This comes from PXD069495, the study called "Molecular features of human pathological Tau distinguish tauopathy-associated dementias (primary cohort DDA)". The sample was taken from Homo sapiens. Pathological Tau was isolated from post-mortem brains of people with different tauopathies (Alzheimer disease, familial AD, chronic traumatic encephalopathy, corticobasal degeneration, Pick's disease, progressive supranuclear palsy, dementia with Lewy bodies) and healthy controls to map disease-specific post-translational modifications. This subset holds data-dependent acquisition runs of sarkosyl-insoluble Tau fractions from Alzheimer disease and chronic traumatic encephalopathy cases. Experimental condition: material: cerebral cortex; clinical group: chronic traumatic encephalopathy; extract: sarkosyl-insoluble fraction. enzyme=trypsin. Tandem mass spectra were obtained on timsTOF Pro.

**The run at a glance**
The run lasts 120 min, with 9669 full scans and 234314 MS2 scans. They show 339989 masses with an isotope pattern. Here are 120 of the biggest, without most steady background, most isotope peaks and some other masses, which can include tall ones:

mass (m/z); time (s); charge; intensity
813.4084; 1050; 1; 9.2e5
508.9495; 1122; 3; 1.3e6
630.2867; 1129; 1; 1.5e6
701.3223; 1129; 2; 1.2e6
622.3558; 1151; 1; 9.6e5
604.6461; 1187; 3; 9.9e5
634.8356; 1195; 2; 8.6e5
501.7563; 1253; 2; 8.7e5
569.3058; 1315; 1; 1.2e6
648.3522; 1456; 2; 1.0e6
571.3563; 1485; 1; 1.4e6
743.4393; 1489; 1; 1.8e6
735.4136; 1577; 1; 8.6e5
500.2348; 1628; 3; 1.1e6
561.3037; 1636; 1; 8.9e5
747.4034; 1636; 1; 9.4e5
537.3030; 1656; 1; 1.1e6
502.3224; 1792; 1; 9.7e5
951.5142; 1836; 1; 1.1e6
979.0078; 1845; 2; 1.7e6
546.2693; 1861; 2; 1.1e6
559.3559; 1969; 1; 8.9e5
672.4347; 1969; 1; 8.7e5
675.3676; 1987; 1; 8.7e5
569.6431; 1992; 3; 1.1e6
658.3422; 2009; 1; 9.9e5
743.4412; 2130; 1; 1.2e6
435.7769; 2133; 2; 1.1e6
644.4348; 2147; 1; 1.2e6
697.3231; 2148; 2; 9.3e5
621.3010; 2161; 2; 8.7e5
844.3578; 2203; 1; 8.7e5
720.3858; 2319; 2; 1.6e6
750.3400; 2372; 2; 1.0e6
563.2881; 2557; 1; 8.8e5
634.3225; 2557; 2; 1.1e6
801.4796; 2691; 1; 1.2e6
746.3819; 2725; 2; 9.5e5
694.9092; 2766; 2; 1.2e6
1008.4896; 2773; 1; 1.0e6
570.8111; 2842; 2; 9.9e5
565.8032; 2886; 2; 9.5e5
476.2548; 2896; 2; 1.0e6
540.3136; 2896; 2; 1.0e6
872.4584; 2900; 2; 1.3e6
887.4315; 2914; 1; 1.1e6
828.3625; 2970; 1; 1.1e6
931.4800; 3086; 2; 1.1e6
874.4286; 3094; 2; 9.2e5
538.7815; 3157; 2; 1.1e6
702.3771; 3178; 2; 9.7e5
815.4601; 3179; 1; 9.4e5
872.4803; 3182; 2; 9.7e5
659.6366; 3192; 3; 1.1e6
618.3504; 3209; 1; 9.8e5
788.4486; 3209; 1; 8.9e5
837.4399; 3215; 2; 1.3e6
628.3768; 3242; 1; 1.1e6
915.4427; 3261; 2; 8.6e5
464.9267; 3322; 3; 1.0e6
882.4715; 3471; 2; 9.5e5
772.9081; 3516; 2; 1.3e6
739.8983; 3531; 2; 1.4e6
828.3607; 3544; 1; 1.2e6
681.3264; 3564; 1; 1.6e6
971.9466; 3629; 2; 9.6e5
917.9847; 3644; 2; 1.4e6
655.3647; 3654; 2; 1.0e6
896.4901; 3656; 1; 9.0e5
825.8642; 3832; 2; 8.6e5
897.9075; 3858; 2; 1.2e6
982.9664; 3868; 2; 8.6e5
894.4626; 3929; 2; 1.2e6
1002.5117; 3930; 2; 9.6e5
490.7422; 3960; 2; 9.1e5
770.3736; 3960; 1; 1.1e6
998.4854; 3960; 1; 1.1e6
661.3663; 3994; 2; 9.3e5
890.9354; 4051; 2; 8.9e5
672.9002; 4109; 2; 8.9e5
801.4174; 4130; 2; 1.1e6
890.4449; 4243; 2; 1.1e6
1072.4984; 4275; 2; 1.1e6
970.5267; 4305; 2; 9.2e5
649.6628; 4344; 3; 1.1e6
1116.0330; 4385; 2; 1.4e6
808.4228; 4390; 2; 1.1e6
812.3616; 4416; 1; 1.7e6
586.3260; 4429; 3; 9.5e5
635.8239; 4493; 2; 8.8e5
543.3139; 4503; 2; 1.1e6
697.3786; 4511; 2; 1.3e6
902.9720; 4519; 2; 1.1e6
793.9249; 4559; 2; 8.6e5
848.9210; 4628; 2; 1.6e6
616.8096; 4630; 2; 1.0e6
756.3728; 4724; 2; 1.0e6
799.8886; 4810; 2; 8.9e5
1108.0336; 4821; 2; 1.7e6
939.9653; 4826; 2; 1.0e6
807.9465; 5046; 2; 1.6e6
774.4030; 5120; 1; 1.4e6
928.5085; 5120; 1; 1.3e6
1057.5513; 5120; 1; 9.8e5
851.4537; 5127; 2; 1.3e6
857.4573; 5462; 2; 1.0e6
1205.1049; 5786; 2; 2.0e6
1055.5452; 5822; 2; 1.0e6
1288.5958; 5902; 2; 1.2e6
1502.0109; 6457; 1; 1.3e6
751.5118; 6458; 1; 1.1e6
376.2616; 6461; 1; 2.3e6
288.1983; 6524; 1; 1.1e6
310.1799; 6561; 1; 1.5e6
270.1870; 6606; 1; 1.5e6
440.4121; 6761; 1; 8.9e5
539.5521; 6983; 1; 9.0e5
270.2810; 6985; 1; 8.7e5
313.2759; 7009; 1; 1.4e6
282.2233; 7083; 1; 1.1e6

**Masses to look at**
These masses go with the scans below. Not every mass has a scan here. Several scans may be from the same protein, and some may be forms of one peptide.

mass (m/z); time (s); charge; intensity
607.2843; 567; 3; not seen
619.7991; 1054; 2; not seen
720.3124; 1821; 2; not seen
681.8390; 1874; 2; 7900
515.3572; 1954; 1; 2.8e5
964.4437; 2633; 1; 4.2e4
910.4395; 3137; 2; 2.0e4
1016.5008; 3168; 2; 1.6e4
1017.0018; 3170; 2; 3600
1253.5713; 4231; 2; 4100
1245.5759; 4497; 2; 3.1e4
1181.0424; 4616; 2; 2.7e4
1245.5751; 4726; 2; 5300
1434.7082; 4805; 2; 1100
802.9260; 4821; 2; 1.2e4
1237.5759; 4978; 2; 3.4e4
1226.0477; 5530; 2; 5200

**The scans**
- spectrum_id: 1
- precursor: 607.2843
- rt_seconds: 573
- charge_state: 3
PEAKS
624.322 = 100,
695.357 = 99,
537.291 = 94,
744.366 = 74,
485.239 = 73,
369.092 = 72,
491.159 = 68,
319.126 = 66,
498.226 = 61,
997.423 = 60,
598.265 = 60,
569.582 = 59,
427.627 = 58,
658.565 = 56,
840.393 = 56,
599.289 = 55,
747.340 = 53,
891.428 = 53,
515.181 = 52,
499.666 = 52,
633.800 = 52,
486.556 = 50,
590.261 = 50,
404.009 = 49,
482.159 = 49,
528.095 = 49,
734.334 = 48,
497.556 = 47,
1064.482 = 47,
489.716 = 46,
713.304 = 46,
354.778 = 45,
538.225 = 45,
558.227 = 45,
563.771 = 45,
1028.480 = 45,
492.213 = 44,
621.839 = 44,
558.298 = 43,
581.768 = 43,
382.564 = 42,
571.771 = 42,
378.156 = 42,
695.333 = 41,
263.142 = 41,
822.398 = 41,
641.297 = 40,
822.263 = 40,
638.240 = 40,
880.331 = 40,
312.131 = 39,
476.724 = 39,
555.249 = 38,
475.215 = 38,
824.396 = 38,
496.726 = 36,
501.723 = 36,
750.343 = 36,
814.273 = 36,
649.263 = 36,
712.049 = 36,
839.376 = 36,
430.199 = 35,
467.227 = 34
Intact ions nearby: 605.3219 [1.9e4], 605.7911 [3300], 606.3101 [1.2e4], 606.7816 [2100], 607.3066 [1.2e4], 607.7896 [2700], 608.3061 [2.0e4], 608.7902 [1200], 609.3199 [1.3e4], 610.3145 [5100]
Proposed peptide: LSEHSSPEEEASPHQR
Assignment confidence: fairly confident
Source protein: Protein phosphatase 1 regulatory subunit 1B (PPP1R1B, Q9UD71)
Fragment matches: 467.227 -> b4, 489.716 -> b9-H2O^2, 497.556 -> y13^3, 537.291 -> y4, 569.582 -> y15^3, 581.768 -> y10-NH3^2, 624.322 -> y5, 633.800 -> y11^2, 641.297 -> b6, 695.357 -> y6, 824.396 -> y7, 1064.482 -> y9-H2O

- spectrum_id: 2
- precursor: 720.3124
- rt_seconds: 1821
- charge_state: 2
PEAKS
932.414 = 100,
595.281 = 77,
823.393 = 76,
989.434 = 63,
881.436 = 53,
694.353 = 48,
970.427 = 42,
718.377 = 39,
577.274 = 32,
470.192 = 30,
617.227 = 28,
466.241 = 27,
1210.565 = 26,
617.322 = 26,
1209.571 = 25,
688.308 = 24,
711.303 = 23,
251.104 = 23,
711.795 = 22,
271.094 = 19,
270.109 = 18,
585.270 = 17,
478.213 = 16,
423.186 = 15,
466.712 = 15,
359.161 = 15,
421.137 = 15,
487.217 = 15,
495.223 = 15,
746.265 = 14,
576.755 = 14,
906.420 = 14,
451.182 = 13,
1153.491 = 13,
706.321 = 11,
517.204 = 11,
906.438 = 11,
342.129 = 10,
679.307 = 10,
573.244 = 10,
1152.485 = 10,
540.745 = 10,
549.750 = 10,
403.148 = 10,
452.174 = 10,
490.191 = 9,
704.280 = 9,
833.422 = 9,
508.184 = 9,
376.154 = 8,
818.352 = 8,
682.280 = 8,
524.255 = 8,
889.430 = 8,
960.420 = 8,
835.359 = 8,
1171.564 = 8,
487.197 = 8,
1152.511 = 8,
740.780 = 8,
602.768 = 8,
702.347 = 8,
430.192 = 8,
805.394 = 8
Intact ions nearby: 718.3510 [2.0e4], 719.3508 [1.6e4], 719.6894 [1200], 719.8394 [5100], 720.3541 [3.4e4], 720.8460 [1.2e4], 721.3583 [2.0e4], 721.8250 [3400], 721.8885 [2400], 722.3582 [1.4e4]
Proposed peptide: ATDYGPEEVC[Propionamide]ER
Assignment confidence: confident
Source protein: TSC22 domain family protein 2 (TSC22D2, O75157)
Fragment matches: 270.109 -> b3-H2O, 423.186 -> a4, 451.182 -> b4, 466.712 -> y7^2, 478.213 -> y3, 490.191 -> b5-H2O, 495.223 -> y8^2, 576.755 -> y9^2, 577.274 -> y4, 688.308 -> y5-H2O, 706.321 -> y5, 711.303 -> prec-H2O^2, 711.795 -> prec-NH3^2, 835.359 -> y6, 932.414 -> y7, 989.434 -> y8, 1152.511 -> y9
Looks chimeric with: TEGDGVYTLNNEK (2+, m/z 720.34): 403.148 -> b4, 718.377 -> y6, 881.436 -> y7, 1209.571 -> y11

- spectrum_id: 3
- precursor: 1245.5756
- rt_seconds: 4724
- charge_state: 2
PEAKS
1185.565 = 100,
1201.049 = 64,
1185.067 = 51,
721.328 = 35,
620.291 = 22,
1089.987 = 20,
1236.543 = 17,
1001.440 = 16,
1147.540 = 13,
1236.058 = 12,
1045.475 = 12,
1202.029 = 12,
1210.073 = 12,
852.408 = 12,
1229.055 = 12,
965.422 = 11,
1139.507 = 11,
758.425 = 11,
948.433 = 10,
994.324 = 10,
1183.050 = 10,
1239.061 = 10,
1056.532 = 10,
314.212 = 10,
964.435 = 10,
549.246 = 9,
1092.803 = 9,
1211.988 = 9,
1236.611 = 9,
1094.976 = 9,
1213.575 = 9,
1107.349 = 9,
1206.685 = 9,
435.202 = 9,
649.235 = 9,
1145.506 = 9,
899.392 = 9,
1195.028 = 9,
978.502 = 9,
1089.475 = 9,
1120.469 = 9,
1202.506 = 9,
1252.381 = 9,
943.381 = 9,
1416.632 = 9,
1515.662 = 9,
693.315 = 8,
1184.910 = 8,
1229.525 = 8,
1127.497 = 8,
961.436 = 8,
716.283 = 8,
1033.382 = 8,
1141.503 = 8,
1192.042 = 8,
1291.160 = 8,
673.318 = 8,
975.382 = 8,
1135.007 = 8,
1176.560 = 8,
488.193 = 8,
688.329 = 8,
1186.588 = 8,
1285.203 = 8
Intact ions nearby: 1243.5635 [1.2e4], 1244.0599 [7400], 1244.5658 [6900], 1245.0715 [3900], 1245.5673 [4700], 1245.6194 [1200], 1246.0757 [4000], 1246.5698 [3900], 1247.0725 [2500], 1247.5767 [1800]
Proposed peptide: LVTSP[Oxidation]C[Propionamide]C[Propionamide]IVTSTYGWTANMER
Assignment confidence: fairly confident
Source protein: Heat shock protein HSP 90-alpha (HSP90AA1, P07900)
Fragment matches: 314.212 -> b3, 435.202 -> y3, 549.246 -> y4, 620.291 -> y5, 688.329 -> b6, 721.328 -> y6, 964.435 -> y8, 1045.475 -> y17^2, 1056.532 -> b9-H2O, 1127.497 -> y9, 1139.507 -> y19^2, 1416.632 -> y12, 1515.662 -> y13

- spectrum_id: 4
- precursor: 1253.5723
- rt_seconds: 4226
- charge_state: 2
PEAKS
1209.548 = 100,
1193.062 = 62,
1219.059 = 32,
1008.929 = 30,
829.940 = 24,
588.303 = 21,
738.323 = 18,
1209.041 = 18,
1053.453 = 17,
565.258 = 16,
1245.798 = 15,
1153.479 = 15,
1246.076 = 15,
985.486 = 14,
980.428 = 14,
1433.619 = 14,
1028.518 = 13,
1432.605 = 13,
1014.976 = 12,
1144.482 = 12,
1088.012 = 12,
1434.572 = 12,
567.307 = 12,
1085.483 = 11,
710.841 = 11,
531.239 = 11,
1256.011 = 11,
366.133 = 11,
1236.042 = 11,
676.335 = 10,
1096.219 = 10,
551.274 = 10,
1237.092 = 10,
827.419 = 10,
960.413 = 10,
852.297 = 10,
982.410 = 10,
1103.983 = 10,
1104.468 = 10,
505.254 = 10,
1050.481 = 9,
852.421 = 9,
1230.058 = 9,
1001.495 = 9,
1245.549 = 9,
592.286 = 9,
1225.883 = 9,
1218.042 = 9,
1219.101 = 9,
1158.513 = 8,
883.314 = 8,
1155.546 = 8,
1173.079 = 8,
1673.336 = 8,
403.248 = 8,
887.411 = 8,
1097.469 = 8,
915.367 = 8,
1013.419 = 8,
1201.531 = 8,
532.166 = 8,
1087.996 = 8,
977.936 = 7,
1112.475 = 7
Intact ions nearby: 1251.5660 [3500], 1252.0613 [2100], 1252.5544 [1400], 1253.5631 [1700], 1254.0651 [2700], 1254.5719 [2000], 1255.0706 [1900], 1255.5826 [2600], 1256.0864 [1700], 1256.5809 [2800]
Proposed peptide: LVTSP[Oxidation]C[Propionamide]C[Propionamide]IVTSTYGWTANM[Oxidation]ER
Assignment confidence: doubtful
Alternatives: LVTSP[Oxidation]C[Propionamide]C[Propionamide]IVTSTYGW[Oxidation]TANMER (doubtful)
The doubt is over which residue is modified.
Source protein: Heat shock protein HSP 90-alpha (HSP90AA1, P07900), if the peptide is right
Fragment matches for the leading candidate: 980.428 -> y8, 1053.453 -> y17^2, 1432.605 -> y12, 1433.619 -> y12 13C

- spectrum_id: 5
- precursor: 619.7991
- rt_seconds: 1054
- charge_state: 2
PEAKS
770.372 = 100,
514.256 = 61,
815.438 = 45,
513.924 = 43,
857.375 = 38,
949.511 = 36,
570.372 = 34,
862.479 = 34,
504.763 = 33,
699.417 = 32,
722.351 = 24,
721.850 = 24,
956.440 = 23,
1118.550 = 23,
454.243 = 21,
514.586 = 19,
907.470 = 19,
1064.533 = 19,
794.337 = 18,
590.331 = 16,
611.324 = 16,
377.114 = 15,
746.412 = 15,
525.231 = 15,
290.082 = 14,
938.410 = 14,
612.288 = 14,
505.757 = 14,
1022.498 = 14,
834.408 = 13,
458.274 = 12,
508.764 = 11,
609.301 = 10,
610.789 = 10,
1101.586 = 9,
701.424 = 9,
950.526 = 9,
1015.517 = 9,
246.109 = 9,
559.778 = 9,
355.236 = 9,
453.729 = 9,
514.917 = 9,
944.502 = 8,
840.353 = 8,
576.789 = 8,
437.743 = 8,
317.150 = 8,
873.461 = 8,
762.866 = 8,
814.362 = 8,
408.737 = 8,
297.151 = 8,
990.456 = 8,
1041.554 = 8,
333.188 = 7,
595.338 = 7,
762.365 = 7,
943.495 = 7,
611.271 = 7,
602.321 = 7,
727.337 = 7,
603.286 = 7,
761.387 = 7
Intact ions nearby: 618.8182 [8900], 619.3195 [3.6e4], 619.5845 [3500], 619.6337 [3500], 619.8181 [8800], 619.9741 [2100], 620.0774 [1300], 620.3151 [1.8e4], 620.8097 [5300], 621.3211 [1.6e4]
Proposed peptide: C[Propionamide]DSYEIRPGK
Assignment confidence: confident
Source protein: Heterogeneous nuclear ribonucleoprotein R (HNRNPR, O43390)
Fragment matches: 290.082 -> b2, 377.114 -> b3, 570.372 -> y5, 610.789 -> prec-H2O^2, 699.417 -> y6, 862.479 -> y7, 938.410 -> b7, 949.511 -> y8, 1064.533 -> y9

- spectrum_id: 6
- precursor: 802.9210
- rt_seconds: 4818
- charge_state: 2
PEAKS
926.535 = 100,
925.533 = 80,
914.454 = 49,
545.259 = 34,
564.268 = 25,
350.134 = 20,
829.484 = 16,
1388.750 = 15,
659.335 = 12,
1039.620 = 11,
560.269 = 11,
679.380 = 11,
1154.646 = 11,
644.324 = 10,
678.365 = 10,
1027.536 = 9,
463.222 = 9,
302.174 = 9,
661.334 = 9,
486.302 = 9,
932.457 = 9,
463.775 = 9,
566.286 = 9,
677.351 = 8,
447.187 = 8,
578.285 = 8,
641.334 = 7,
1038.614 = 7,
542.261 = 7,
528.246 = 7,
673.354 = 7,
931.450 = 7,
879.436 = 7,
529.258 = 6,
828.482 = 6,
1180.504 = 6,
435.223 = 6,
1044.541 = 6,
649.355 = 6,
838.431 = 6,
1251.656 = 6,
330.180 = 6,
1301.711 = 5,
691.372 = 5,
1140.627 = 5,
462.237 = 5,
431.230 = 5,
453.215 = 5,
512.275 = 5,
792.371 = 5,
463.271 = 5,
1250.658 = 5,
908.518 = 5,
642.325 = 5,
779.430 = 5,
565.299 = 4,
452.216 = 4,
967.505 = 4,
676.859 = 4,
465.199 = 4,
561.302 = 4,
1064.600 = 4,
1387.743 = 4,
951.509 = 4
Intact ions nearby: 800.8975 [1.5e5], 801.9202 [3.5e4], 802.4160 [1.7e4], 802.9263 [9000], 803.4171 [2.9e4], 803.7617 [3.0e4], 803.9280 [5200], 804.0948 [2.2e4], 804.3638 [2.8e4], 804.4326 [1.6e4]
Proposed peptide: IVNSFLC[Propionamide]LVPDDAK
Assignment confidence: leaning
Source protein: FHF complex subunit HOOK interacting protein 2A (FHIP2A, Q5W0V3), if the peptide is right
Fragment matches: 545.259 -> y5, 561.302 -> b5, 644.324 -> y6, 931.450 -> y8, 1044.541 -> y9, 1140.627 -> b10-NH3
Looks chimeric with: TISFDIPPQEILTK (2+, m/z 801.44): 302.174 -> b3, 564.268 -> b5, 677.351 -> b6, 828.482 -> y7, 925.533 -> y8, 1038.614 -> y9, 1387.743 -> y12

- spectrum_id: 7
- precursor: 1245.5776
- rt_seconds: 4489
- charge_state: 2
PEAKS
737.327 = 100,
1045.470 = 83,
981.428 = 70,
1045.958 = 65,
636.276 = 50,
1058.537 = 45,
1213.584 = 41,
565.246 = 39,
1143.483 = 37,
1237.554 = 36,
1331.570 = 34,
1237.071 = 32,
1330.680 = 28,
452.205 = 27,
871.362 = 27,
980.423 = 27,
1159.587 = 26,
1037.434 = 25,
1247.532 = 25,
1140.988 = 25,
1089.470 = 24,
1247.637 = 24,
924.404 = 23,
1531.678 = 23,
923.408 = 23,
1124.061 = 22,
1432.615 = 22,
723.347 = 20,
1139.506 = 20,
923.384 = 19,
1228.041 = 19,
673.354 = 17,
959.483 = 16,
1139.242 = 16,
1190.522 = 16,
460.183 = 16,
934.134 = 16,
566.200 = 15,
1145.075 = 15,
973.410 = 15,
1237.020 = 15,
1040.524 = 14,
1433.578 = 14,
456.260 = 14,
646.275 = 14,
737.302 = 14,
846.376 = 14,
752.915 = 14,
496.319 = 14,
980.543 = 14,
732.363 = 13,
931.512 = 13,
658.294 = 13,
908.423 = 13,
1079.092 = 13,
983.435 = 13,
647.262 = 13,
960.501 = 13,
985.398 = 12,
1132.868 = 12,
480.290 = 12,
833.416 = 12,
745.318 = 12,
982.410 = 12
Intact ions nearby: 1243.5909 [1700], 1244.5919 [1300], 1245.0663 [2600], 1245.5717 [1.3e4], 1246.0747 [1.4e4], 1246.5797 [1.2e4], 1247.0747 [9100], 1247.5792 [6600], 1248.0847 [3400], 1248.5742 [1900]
Proposed peptide: LVTSPC[Propionamide]C[Propionamide]IVTSTYGWTANM[Oxidation]ER
Assignment confidence: confident
Source protein: Heat shock protein HSP 90-alpha (HSP90AA1, P07900)
Fragment matches: 460.183 -> internal TSPC[Propionamide], 480.290 -> b5-H2O, 565.246 -> y4, 636.276 -> y5, 737.327 -> y6, 846.376 -> b7, 923.408 -> y7, 924.404 -> y7 13C, 959.483 -> b8, 980.423 -> y8, 1040.524 -> b9-H2O, 1045.470 -> y17^2, 1058.537 -> b9, 1139.506 -> y19^2, 1143.483 -> y9, 1159.587 -> b10, 1213.584 -> prec-CH4SO^2, 1237.071 -> prec-NH3^2, 1331.570 -> y11, 1432.615 -> y12, 1531.678 -> y13

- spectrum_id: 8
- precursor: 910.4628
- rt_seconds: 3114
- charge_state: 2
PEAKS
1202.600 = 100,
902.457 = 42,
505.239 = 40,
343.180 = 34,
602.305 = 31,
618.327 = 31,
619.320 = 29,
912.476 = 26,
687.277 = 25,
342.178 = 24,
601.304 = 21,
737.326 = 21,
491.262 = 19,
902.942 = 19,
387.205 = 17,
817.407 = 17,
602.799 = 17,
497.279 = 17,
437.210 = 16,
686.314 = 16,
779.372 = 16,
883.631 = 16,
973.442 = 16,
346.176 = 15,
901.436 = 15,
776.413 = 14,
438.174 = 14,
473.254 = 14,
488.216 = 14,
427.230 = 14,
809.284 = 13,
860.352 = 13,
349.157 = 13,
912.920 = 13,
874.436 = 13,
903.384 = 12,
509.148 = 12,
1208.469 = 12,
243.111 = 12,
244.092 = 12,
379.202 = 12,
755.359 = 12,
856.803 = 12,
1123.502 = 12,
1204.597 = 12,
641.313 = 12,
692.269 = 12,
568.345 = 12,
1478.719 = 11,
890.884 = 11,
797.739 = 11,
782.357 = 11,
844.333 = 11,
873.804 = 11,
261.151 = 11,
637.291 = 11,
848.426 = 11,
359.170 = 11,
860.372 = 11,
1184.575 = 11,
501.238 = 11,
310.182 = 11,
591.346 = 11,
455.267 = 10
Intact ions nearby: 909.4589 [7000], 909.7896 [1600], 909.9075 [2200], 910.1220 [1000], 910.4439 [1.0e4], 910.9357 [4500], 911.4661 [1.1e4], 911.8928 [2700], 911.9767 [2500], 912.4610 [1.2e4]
Proposed peptide: QNVYIPGSNATLTN[Deamidated]AAGK
Assignment confidence: doubtful
Source protein: Protocadherin gamma-C5 (PCDHGC5, Q9Y5F6) (or a close relative), if the peptide is right
Fragment matches: 243.111 -> b2, 342.178 -> b3, 488.216 -> b4-NH3, 505.239 -> b4, 601.304 -> b5-NH3, 618.327 -> b5, 755.359 -> b7-NH3, 776.413 -> y8, 1184.575 -> y13-H2O, 1202.600 -> y13

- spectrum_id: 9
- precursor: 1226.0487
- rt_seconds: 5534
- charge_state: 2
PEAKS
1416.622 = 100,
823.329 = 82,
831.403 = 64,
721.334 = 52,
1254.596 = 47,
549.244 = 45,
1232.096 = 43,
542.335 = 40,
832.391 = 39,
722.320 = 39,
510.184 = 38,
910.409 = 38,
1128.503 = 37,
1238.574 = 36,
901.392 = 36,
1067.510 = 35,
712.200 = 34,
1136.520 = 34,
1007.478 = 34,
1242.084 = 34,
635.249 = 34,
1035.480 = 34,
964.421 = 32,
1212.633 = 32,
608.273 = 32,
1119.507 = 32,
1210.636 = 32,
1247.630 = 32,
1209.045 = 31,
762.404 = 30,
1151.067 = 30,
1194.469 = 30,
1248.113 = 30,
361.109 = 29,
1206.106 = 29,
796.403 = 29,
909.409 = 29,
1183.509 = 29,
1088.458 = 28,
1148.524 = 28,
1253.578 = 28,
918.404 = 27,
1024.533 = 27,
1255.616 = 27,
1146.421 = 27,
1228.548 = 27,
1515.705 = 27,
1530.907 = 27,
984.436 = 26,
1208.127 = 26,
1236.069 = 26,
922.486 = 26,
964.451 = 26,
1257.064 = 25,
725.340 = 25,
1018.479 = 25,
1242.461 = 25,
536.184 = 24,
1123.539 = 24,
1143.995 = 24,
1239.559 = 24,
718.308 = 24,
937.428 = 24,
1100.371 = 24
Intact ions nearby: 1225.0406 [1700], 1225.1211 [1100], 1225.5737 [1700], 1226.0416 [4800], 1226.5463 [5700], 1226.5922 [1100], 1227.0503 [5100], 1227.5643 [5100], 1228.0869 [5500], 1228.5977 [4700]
Proposed peptide: LVTSPC[Trioxidation]C[Propionamide]IVTSTYGWTANMER
Assignment confidence: doubtful
Source protein: Heat shock protein HSP 90-alpha (HSP90AA1, P07900), if the peptide is right
Fragment matches: 536.184 -> internal PC[Trioxidation]C[Propionamide]I, 549.244 -> y4, 635.249 -> internal PC[Trioxidation]C[Propionamide]IV, 721.334 -> y6, 823.329 -> b7, 918.404 -> b8-H2O, 964.421 -> y8, 1035.480 -> b9, 1136.520 -> b10, 1228.548 -> y10, 1416.622 -> y12, 1515.705 -> y13

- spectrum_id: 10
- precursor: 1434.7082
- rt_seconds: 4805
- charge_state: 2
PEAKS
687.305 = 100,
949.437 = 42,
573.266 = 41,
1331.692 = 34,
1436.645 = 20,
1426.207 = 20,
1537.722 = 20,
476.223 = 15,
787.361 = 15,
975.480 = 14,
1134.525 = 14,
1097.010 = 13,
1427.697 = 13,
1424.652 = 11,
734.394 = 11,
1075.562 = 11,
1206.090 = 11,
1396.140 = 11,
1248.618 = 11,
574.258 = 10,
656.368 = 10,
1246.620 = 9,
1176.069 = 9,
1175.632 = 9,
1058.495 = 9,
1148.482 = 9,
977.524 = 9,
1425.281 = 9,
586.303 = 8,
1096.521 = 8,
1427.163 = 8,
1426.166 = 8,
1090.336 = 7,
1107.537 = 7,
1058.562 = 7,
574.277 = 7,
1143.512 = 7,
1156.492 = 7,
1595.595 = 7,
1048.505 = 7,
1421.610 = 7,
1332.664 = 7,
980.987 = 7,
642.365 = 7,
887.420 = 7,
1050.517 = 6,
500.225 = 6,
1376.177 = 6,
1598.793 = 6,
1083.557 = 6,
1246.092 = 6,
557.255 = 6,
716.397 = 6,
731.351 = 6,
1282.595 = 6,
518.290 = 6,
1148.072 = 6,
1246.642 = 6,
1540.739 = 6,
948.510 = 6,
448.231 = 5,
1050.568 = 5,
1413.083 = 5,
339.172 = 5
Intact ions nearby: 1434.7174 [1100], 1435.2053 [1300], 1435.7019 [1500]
Proposed peptide: LTYSIVGNQVQGAPASSFVYVNPEDGR
Assignment confidence: fairly confident
Source protein: Protocadherin gamma-C5 (PCDHGC5, Q9Y5F6)
Fragment matches: 573.266 -> y5, 687.305 -> y6, 716.397 -> b7-H2O, 949.437 -> y8, 1048.505 -> y9, 1058.562 -> b10-NH3, 1075.562 -> b10, 1096.521 -> y21^2, 1282.595 -> y11, 1331.692 -> b13, 1426.207 -> prec-NH3^2, 1537.722 -> y14

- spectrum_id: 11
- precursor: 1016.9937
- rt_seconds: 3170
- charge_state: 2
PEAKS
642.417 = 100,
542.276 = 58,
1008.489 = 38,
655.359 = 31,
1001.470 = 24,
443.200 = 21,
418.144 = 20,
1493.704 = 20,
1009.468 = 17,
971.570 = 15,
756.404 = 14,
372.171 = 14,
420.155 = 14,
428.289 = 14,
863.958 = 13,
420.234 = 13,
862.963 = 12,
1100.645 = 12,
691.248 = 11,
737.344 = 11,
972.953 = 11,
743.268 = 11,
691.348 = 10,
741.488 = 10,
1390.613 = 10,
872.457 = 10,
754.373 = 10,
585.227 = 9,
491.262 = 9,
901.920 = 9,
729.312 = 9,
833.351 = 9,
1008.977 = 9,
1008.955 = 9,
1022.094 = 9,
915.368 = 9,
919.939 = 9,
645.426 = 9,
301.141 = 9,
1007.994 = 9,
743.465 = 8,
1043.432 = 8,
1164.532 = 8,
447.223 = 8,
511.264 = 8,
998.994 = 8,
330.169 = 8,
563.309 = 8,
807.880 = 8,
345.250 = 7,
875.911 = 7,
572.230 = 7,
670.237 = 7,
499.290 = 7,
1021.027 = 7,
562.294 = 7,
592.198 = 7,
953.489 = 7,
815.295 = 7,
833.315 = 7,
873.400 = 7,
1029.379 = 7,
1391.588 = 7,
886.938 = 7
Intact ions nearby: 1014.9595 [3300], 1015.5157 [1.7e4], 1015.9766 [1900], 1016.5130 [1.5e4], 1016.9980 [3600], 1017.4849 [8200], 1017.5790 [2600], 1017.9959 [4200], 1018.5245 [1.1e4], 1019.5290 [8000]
Proposed peptide: C[Propionamide]DQGN[Deamidated]TAATQTEVPSLVVK
Assignment confidence: leaning
Alternatives: C[Propionamide]DQGNTAATQ[Deamidated]TEVPSLVVK (doubtful)
The doubt is over which residue is modified.
Source protein: MORC family CW-type zinc finger protein 3 (MORC3, Q14149), if the peptide is right
Fragment matches for the leading candidate: 330.169 -> internal TEV, 345.250 -> y3, 418.144 -> b3, 642.417 -> y6, 691.248 -> b6, 741.488 -> y7, 815.295 -> b8-H2O, 833.315 -> b8, 863.958 -> y17-NH3^2, 872.457 -> y17^2, 971.570 -> y9, 1007.994 -> prec-H2O^2, 1008.489 -> prec-NH3^2, 1391.588 -> b13

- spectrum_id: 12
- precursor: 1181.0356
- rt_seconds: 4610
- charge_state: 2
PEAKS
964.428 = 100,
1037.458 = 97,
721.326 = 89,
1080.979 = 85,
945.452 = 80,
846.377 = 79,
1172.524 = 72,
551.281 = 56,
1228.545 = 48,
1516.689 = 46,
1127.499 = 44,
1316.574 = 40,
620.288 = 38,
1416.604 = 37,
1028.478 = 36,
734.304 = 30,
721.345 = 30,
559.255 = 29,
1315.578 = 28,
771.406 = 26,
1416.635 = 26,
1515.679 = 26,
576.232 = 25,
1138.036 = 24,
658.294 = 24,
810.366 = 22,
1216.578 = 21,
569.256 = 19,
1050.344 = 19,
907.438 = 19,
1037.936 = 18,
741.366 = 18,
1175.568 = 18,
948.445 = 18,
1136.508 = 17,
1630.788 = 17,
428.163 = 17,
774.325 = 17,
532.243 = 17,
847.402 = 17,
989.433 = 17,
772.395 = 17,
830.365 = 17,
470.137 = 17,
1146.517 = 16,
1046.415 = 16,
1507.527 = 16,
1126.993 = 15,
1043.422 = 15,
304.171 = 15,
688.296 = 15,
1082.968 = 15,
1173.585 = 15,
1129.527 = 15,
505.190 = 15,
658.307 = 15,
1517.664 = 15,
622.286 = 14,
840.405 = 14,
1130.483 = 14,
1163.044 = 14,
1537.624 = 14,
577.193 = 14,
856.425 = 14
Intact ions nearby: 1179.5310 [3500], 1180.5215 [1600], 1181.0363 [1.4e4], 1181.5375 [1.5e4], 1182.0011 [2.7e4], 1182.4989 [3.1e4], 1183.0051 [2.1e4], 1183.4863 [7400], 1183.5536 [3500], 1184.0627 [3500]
Against scan 3, the neutral mass is about 129.08 Da lighter. Recurring here: scan 3's y5, y6, y8, y9, y12 and y13. Shifted by that mass: that scan's b6 to 559.255 (b5 here).
Proposed peptide: VTSPC[Propionamide]C[Propionamide]IVTSTYGWTANMER
Assignment confidence: confident
Source protein: Heat shock protein HSP 90-alpha (HSP90AA1, P07900)
Fragment matches: 559.255 -> b5, 620.288 -> y5, 658.294 -> y11^2, 658.307 -> internal PC[Propionamide]C[Propionamide]IV, 721.326 -> y6, 846.377 -> b7, 945.452 -> b8, 964.428 -> y8, 1028.478 -> b9-H2O, 1037.458 -> y17^2, 1080.979 -> y18^2, 1127.499 -> y9, 1172.524 -> prec-NH3^2, 1216.578 -> b11-H2O, 1228.545 -> y10, 1315.578 -> y11, 1316.574 -> y11 13C, 1416.635 -> y12, 1515.679 -> y13, 1516.689 -> y13 13C

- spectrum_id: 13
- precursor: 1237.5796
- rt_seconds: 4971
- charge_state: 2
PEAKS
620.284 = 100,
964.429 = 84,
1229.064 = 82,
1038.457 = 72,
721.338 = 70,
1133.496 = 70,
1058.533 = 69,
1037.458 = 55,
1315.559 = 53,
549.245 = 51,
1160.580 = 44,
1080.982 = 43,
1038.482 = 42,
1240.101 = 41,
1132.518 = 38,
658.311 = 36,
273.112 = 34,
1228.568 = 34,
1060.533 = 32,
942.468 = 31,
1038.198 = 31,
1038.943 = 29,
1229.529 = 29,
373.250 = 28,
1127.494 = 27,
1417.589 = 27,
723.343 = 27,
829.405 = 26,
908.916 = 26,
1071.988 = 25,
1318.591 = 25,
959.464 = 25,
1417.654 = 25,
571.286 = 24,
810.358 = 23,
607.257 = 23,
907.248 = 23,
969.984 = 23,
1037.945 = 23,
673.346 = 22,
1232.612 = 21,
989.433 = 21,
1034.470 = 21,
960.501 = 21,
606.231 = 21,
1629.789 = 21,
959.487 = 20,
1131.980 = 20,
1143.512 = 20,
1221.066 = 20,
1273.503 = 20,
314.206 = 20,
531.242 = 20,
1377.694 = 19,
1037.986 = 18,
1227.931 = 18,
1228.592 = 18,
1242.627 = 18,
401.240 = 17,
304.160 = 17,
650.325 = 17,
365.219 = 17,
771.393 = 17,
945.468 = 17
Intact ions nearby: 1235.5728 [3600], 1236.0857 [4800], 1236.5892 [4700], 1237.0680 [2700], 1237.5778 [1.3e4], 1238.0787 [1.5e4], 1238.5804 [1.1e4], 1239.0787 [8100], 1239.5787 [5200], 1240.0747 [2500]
Against scan 3, the neutral mass is about 15.99 Da lighter. Recurring here: scan 3's b3, y4, y5, y6, y8 and y9. Moved by the same mass, divided by the ion's charge: scan 3's y17^2 to 1037.458.
Proposed peptide: LVTSPC[Propionamide]C[Propionamide]IVTSTYGWTANMER
Assignment confidence: confident
Source protein: Heat shock protein HSP 90-alpha (HSP90AA1, P07900)
Fragment matches: 304.160 -> y2, 314.206 -> b3, 401.240 -> b4, 531.242 -> y4-H2O, 549.245 -> y4, 620.284 -> y5, 721.338 -> y6, 959.464 -> b8, 964.429 -> y8, 1037.458 -> y17^2, 1058.533 -> b9, 1071.988 -> y18-H2O^2, 1080.982 -> y18^2, 1127.494 -> y9, 1228.568 -> prec-H2O^2, 1228.592 -> b11-H2O, 1229.064 -> prec-NH3^2, 1315.559 -> y11

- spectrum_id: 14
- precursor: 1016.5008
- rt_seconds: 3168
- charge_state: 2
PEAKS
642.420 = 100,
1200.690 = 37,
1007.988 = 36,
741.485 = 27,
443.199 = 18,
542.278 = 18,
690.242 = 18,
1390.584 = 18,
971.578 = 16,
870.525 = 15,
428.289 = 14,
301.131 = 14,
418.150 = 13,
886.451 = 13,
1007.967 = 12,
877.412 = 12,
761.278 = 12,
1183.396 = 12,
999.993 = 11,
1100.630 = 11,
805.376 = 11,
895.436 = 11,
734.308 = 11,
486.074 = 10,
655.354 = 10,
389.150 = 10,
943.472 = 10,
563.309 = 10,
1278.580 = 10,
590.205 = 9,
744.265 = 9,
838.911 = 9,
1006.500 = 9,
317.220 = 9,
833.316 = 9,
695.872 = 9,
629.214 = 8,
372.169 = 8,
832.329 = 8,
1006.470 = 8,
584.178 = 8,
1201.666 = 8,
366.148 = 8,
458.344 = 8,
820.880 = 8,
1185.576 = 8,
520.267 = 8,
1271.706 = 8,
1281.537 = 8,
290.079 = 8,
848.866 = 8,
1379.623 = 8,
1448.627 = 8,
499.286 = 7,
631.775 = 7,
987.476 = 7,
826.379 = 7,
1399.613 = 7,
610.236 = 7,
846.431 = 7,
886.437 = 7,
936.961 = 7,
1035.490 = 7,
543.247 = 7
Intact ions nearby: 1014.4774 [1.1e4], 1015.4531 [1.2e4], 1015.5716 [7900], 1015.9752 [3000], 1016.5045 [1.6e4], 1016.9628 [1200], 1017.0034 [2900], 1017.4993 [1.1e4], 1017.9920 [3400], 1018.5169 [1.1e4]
Proposed peptide: C[Propionamide]DQGNTAATQTEVPSLVVK
Assignment confidence: fairly confident
Source protein: MORC family CW-type zinc finger protein 3 (MORC3, Q14149)
Fragment matches: 290.079 -> b2, 642.420 -> y6, 690.242 -> b6, 741.485 -> y7, 744.265 -> b7-NH3, 761.278 -> b7, 832.329 -> b8, 870.525 -> y8, 971.578 -> y9, 1007.988 -> prec-NH3^2, 1200.690 -> y11, 1271.706 -> y12, 1390.584 -> b13
Looks chimeric with: YHAAVLTNSAEWEAAC[Propionamide]VK (2+, m/z 1017.49): 301.131 -> b2, 443.199 -> b4, 655.354 -> b6, 1278.580 -> y11, 1379.623 -> y12

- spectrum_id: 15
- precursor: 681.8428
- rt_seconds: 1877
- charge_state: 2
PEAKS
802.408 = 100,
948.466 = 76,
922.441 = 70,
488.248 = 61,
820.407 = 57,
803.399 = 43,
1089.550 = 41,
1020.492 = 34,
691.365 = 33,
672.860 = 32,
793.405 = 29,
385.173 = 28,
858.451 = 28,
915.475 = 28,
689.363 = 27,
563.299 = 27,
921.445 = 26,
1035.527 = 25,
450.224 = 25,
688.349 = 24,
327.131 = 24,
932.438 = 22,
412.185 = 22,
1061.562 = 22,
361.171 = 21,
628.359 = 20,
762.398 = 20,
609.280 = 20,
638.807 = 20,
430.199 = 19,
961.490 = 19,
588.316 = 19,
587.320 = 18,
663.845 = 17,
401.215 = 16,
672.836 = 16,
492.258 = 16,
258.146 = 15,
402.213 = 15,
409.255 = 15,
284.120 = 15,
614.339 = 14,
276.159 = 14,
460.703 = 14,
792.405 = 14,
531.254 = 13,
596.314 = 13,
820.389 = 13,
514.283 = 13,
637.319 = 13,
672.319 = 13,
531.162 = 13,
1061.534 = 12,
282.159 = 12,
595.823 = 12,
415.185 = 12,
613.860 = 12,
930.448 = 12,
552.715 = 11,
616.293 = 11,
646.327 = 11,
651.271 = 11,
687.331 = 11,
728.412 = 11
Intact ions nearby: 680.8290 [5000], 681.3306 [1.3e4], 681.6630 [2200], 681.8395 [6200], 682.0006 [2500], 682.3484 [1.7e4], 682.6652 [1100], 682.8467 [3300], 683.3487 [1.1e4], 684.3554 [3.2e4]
Proposed peptide: ATELQEQLSSEK
Assignment confidence: confident
Source protein: A-kinase anchor protein 9 (AKAP9, Q99996)
Fragment matches: 258.146 -> y2-H2O, 276.159 -> y2, 284.120 -> b3-H2O, 450.224 -> y4, 563.299 -> y5, 637.319 -> y11-H2O^2, 646.327 -> y11^2, 672.319 -> b6, 672.836 -> prec-H2O^2, 691.365 -> y6, 802.408 -> y7-H2O, 820.407 -> y7, 930.448 -> y8-H2O, 948.466 -> y8, 1061.534 -> y9

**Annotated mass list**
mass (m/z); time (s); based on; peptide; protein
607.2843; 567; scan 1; LSEHSSPEEEASPHQR; PPP1R1B
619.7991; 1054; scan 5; C[Propionamide]DSYEIRPGK; HNRNPR
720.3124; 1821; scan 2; ATDYGPEEVC[Propionamide]ER; TSC22D2
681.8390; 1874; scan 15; ATELQEQLSSEK; AKAP9
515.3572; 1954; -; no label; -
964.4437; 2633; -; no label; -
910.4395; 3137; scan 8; QNVYIPGSNATLTN[Deamidated]AAGK (only a guess); PCDHGC5 (or a close relative), if the peptide is right
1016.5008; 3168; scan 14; C[Propionamide]DQGNTAATQTEVPSLVVK; MORC3
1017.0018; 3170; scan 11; C[Propionamide]DQGN[Deamidated]TAATQTEVPSLVVK (uncertain); MORC3, if the peptide is right
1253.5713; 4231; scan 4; LVTSP[Oxidation]C[Propionamide]C[Propionamide]IVTSTYGWTANM[Oxidation]ER (only a guess); HSP90AA1, if the peptide is right
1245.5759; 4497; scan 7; LVTSPC[Propionamide]C[Propionamide]IVTSTYGWTANM[Oxidation]ER; HSP90AA1
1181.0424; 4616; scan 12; VTSPC[Propionamide]C[Propionamide]IVTSTYGWTANMER; HSP90AA1
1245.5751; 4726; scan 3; LVTSP[Oxidation]C[Propionamide]C[Propionamide]IVTSTYGWTANMER; HSP90AA1
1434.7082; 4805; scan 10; LTYSIVGNQVQGAPASSFVYVNPEDGR; PCDHGC5
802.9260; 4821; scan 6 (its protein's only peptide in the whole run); IVNSFLC[Propionamide]LVPDDAK (uncertain); FHIP2A, if the peptide is right (rests on one peptide)
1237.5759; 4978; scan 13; LVTSPC[Propionamide]C[Propionamide]IVTSTYGWTANMER; HSP90AA1
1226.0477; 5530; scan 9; LVTSPC[Trioxidation]C[Propionamide]IVTSTYGWTANMER (only a guess); HSP90AA1, if the peptide is right

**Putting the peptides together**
- Scans 3, 7, 12 and 13: 2 peptides of Heat shock protein HSP 90-alpha (HSP90AA1, P07900). These scans cover residues 592-612 of its 732 residues. Scans 4 and 9 may belong here too.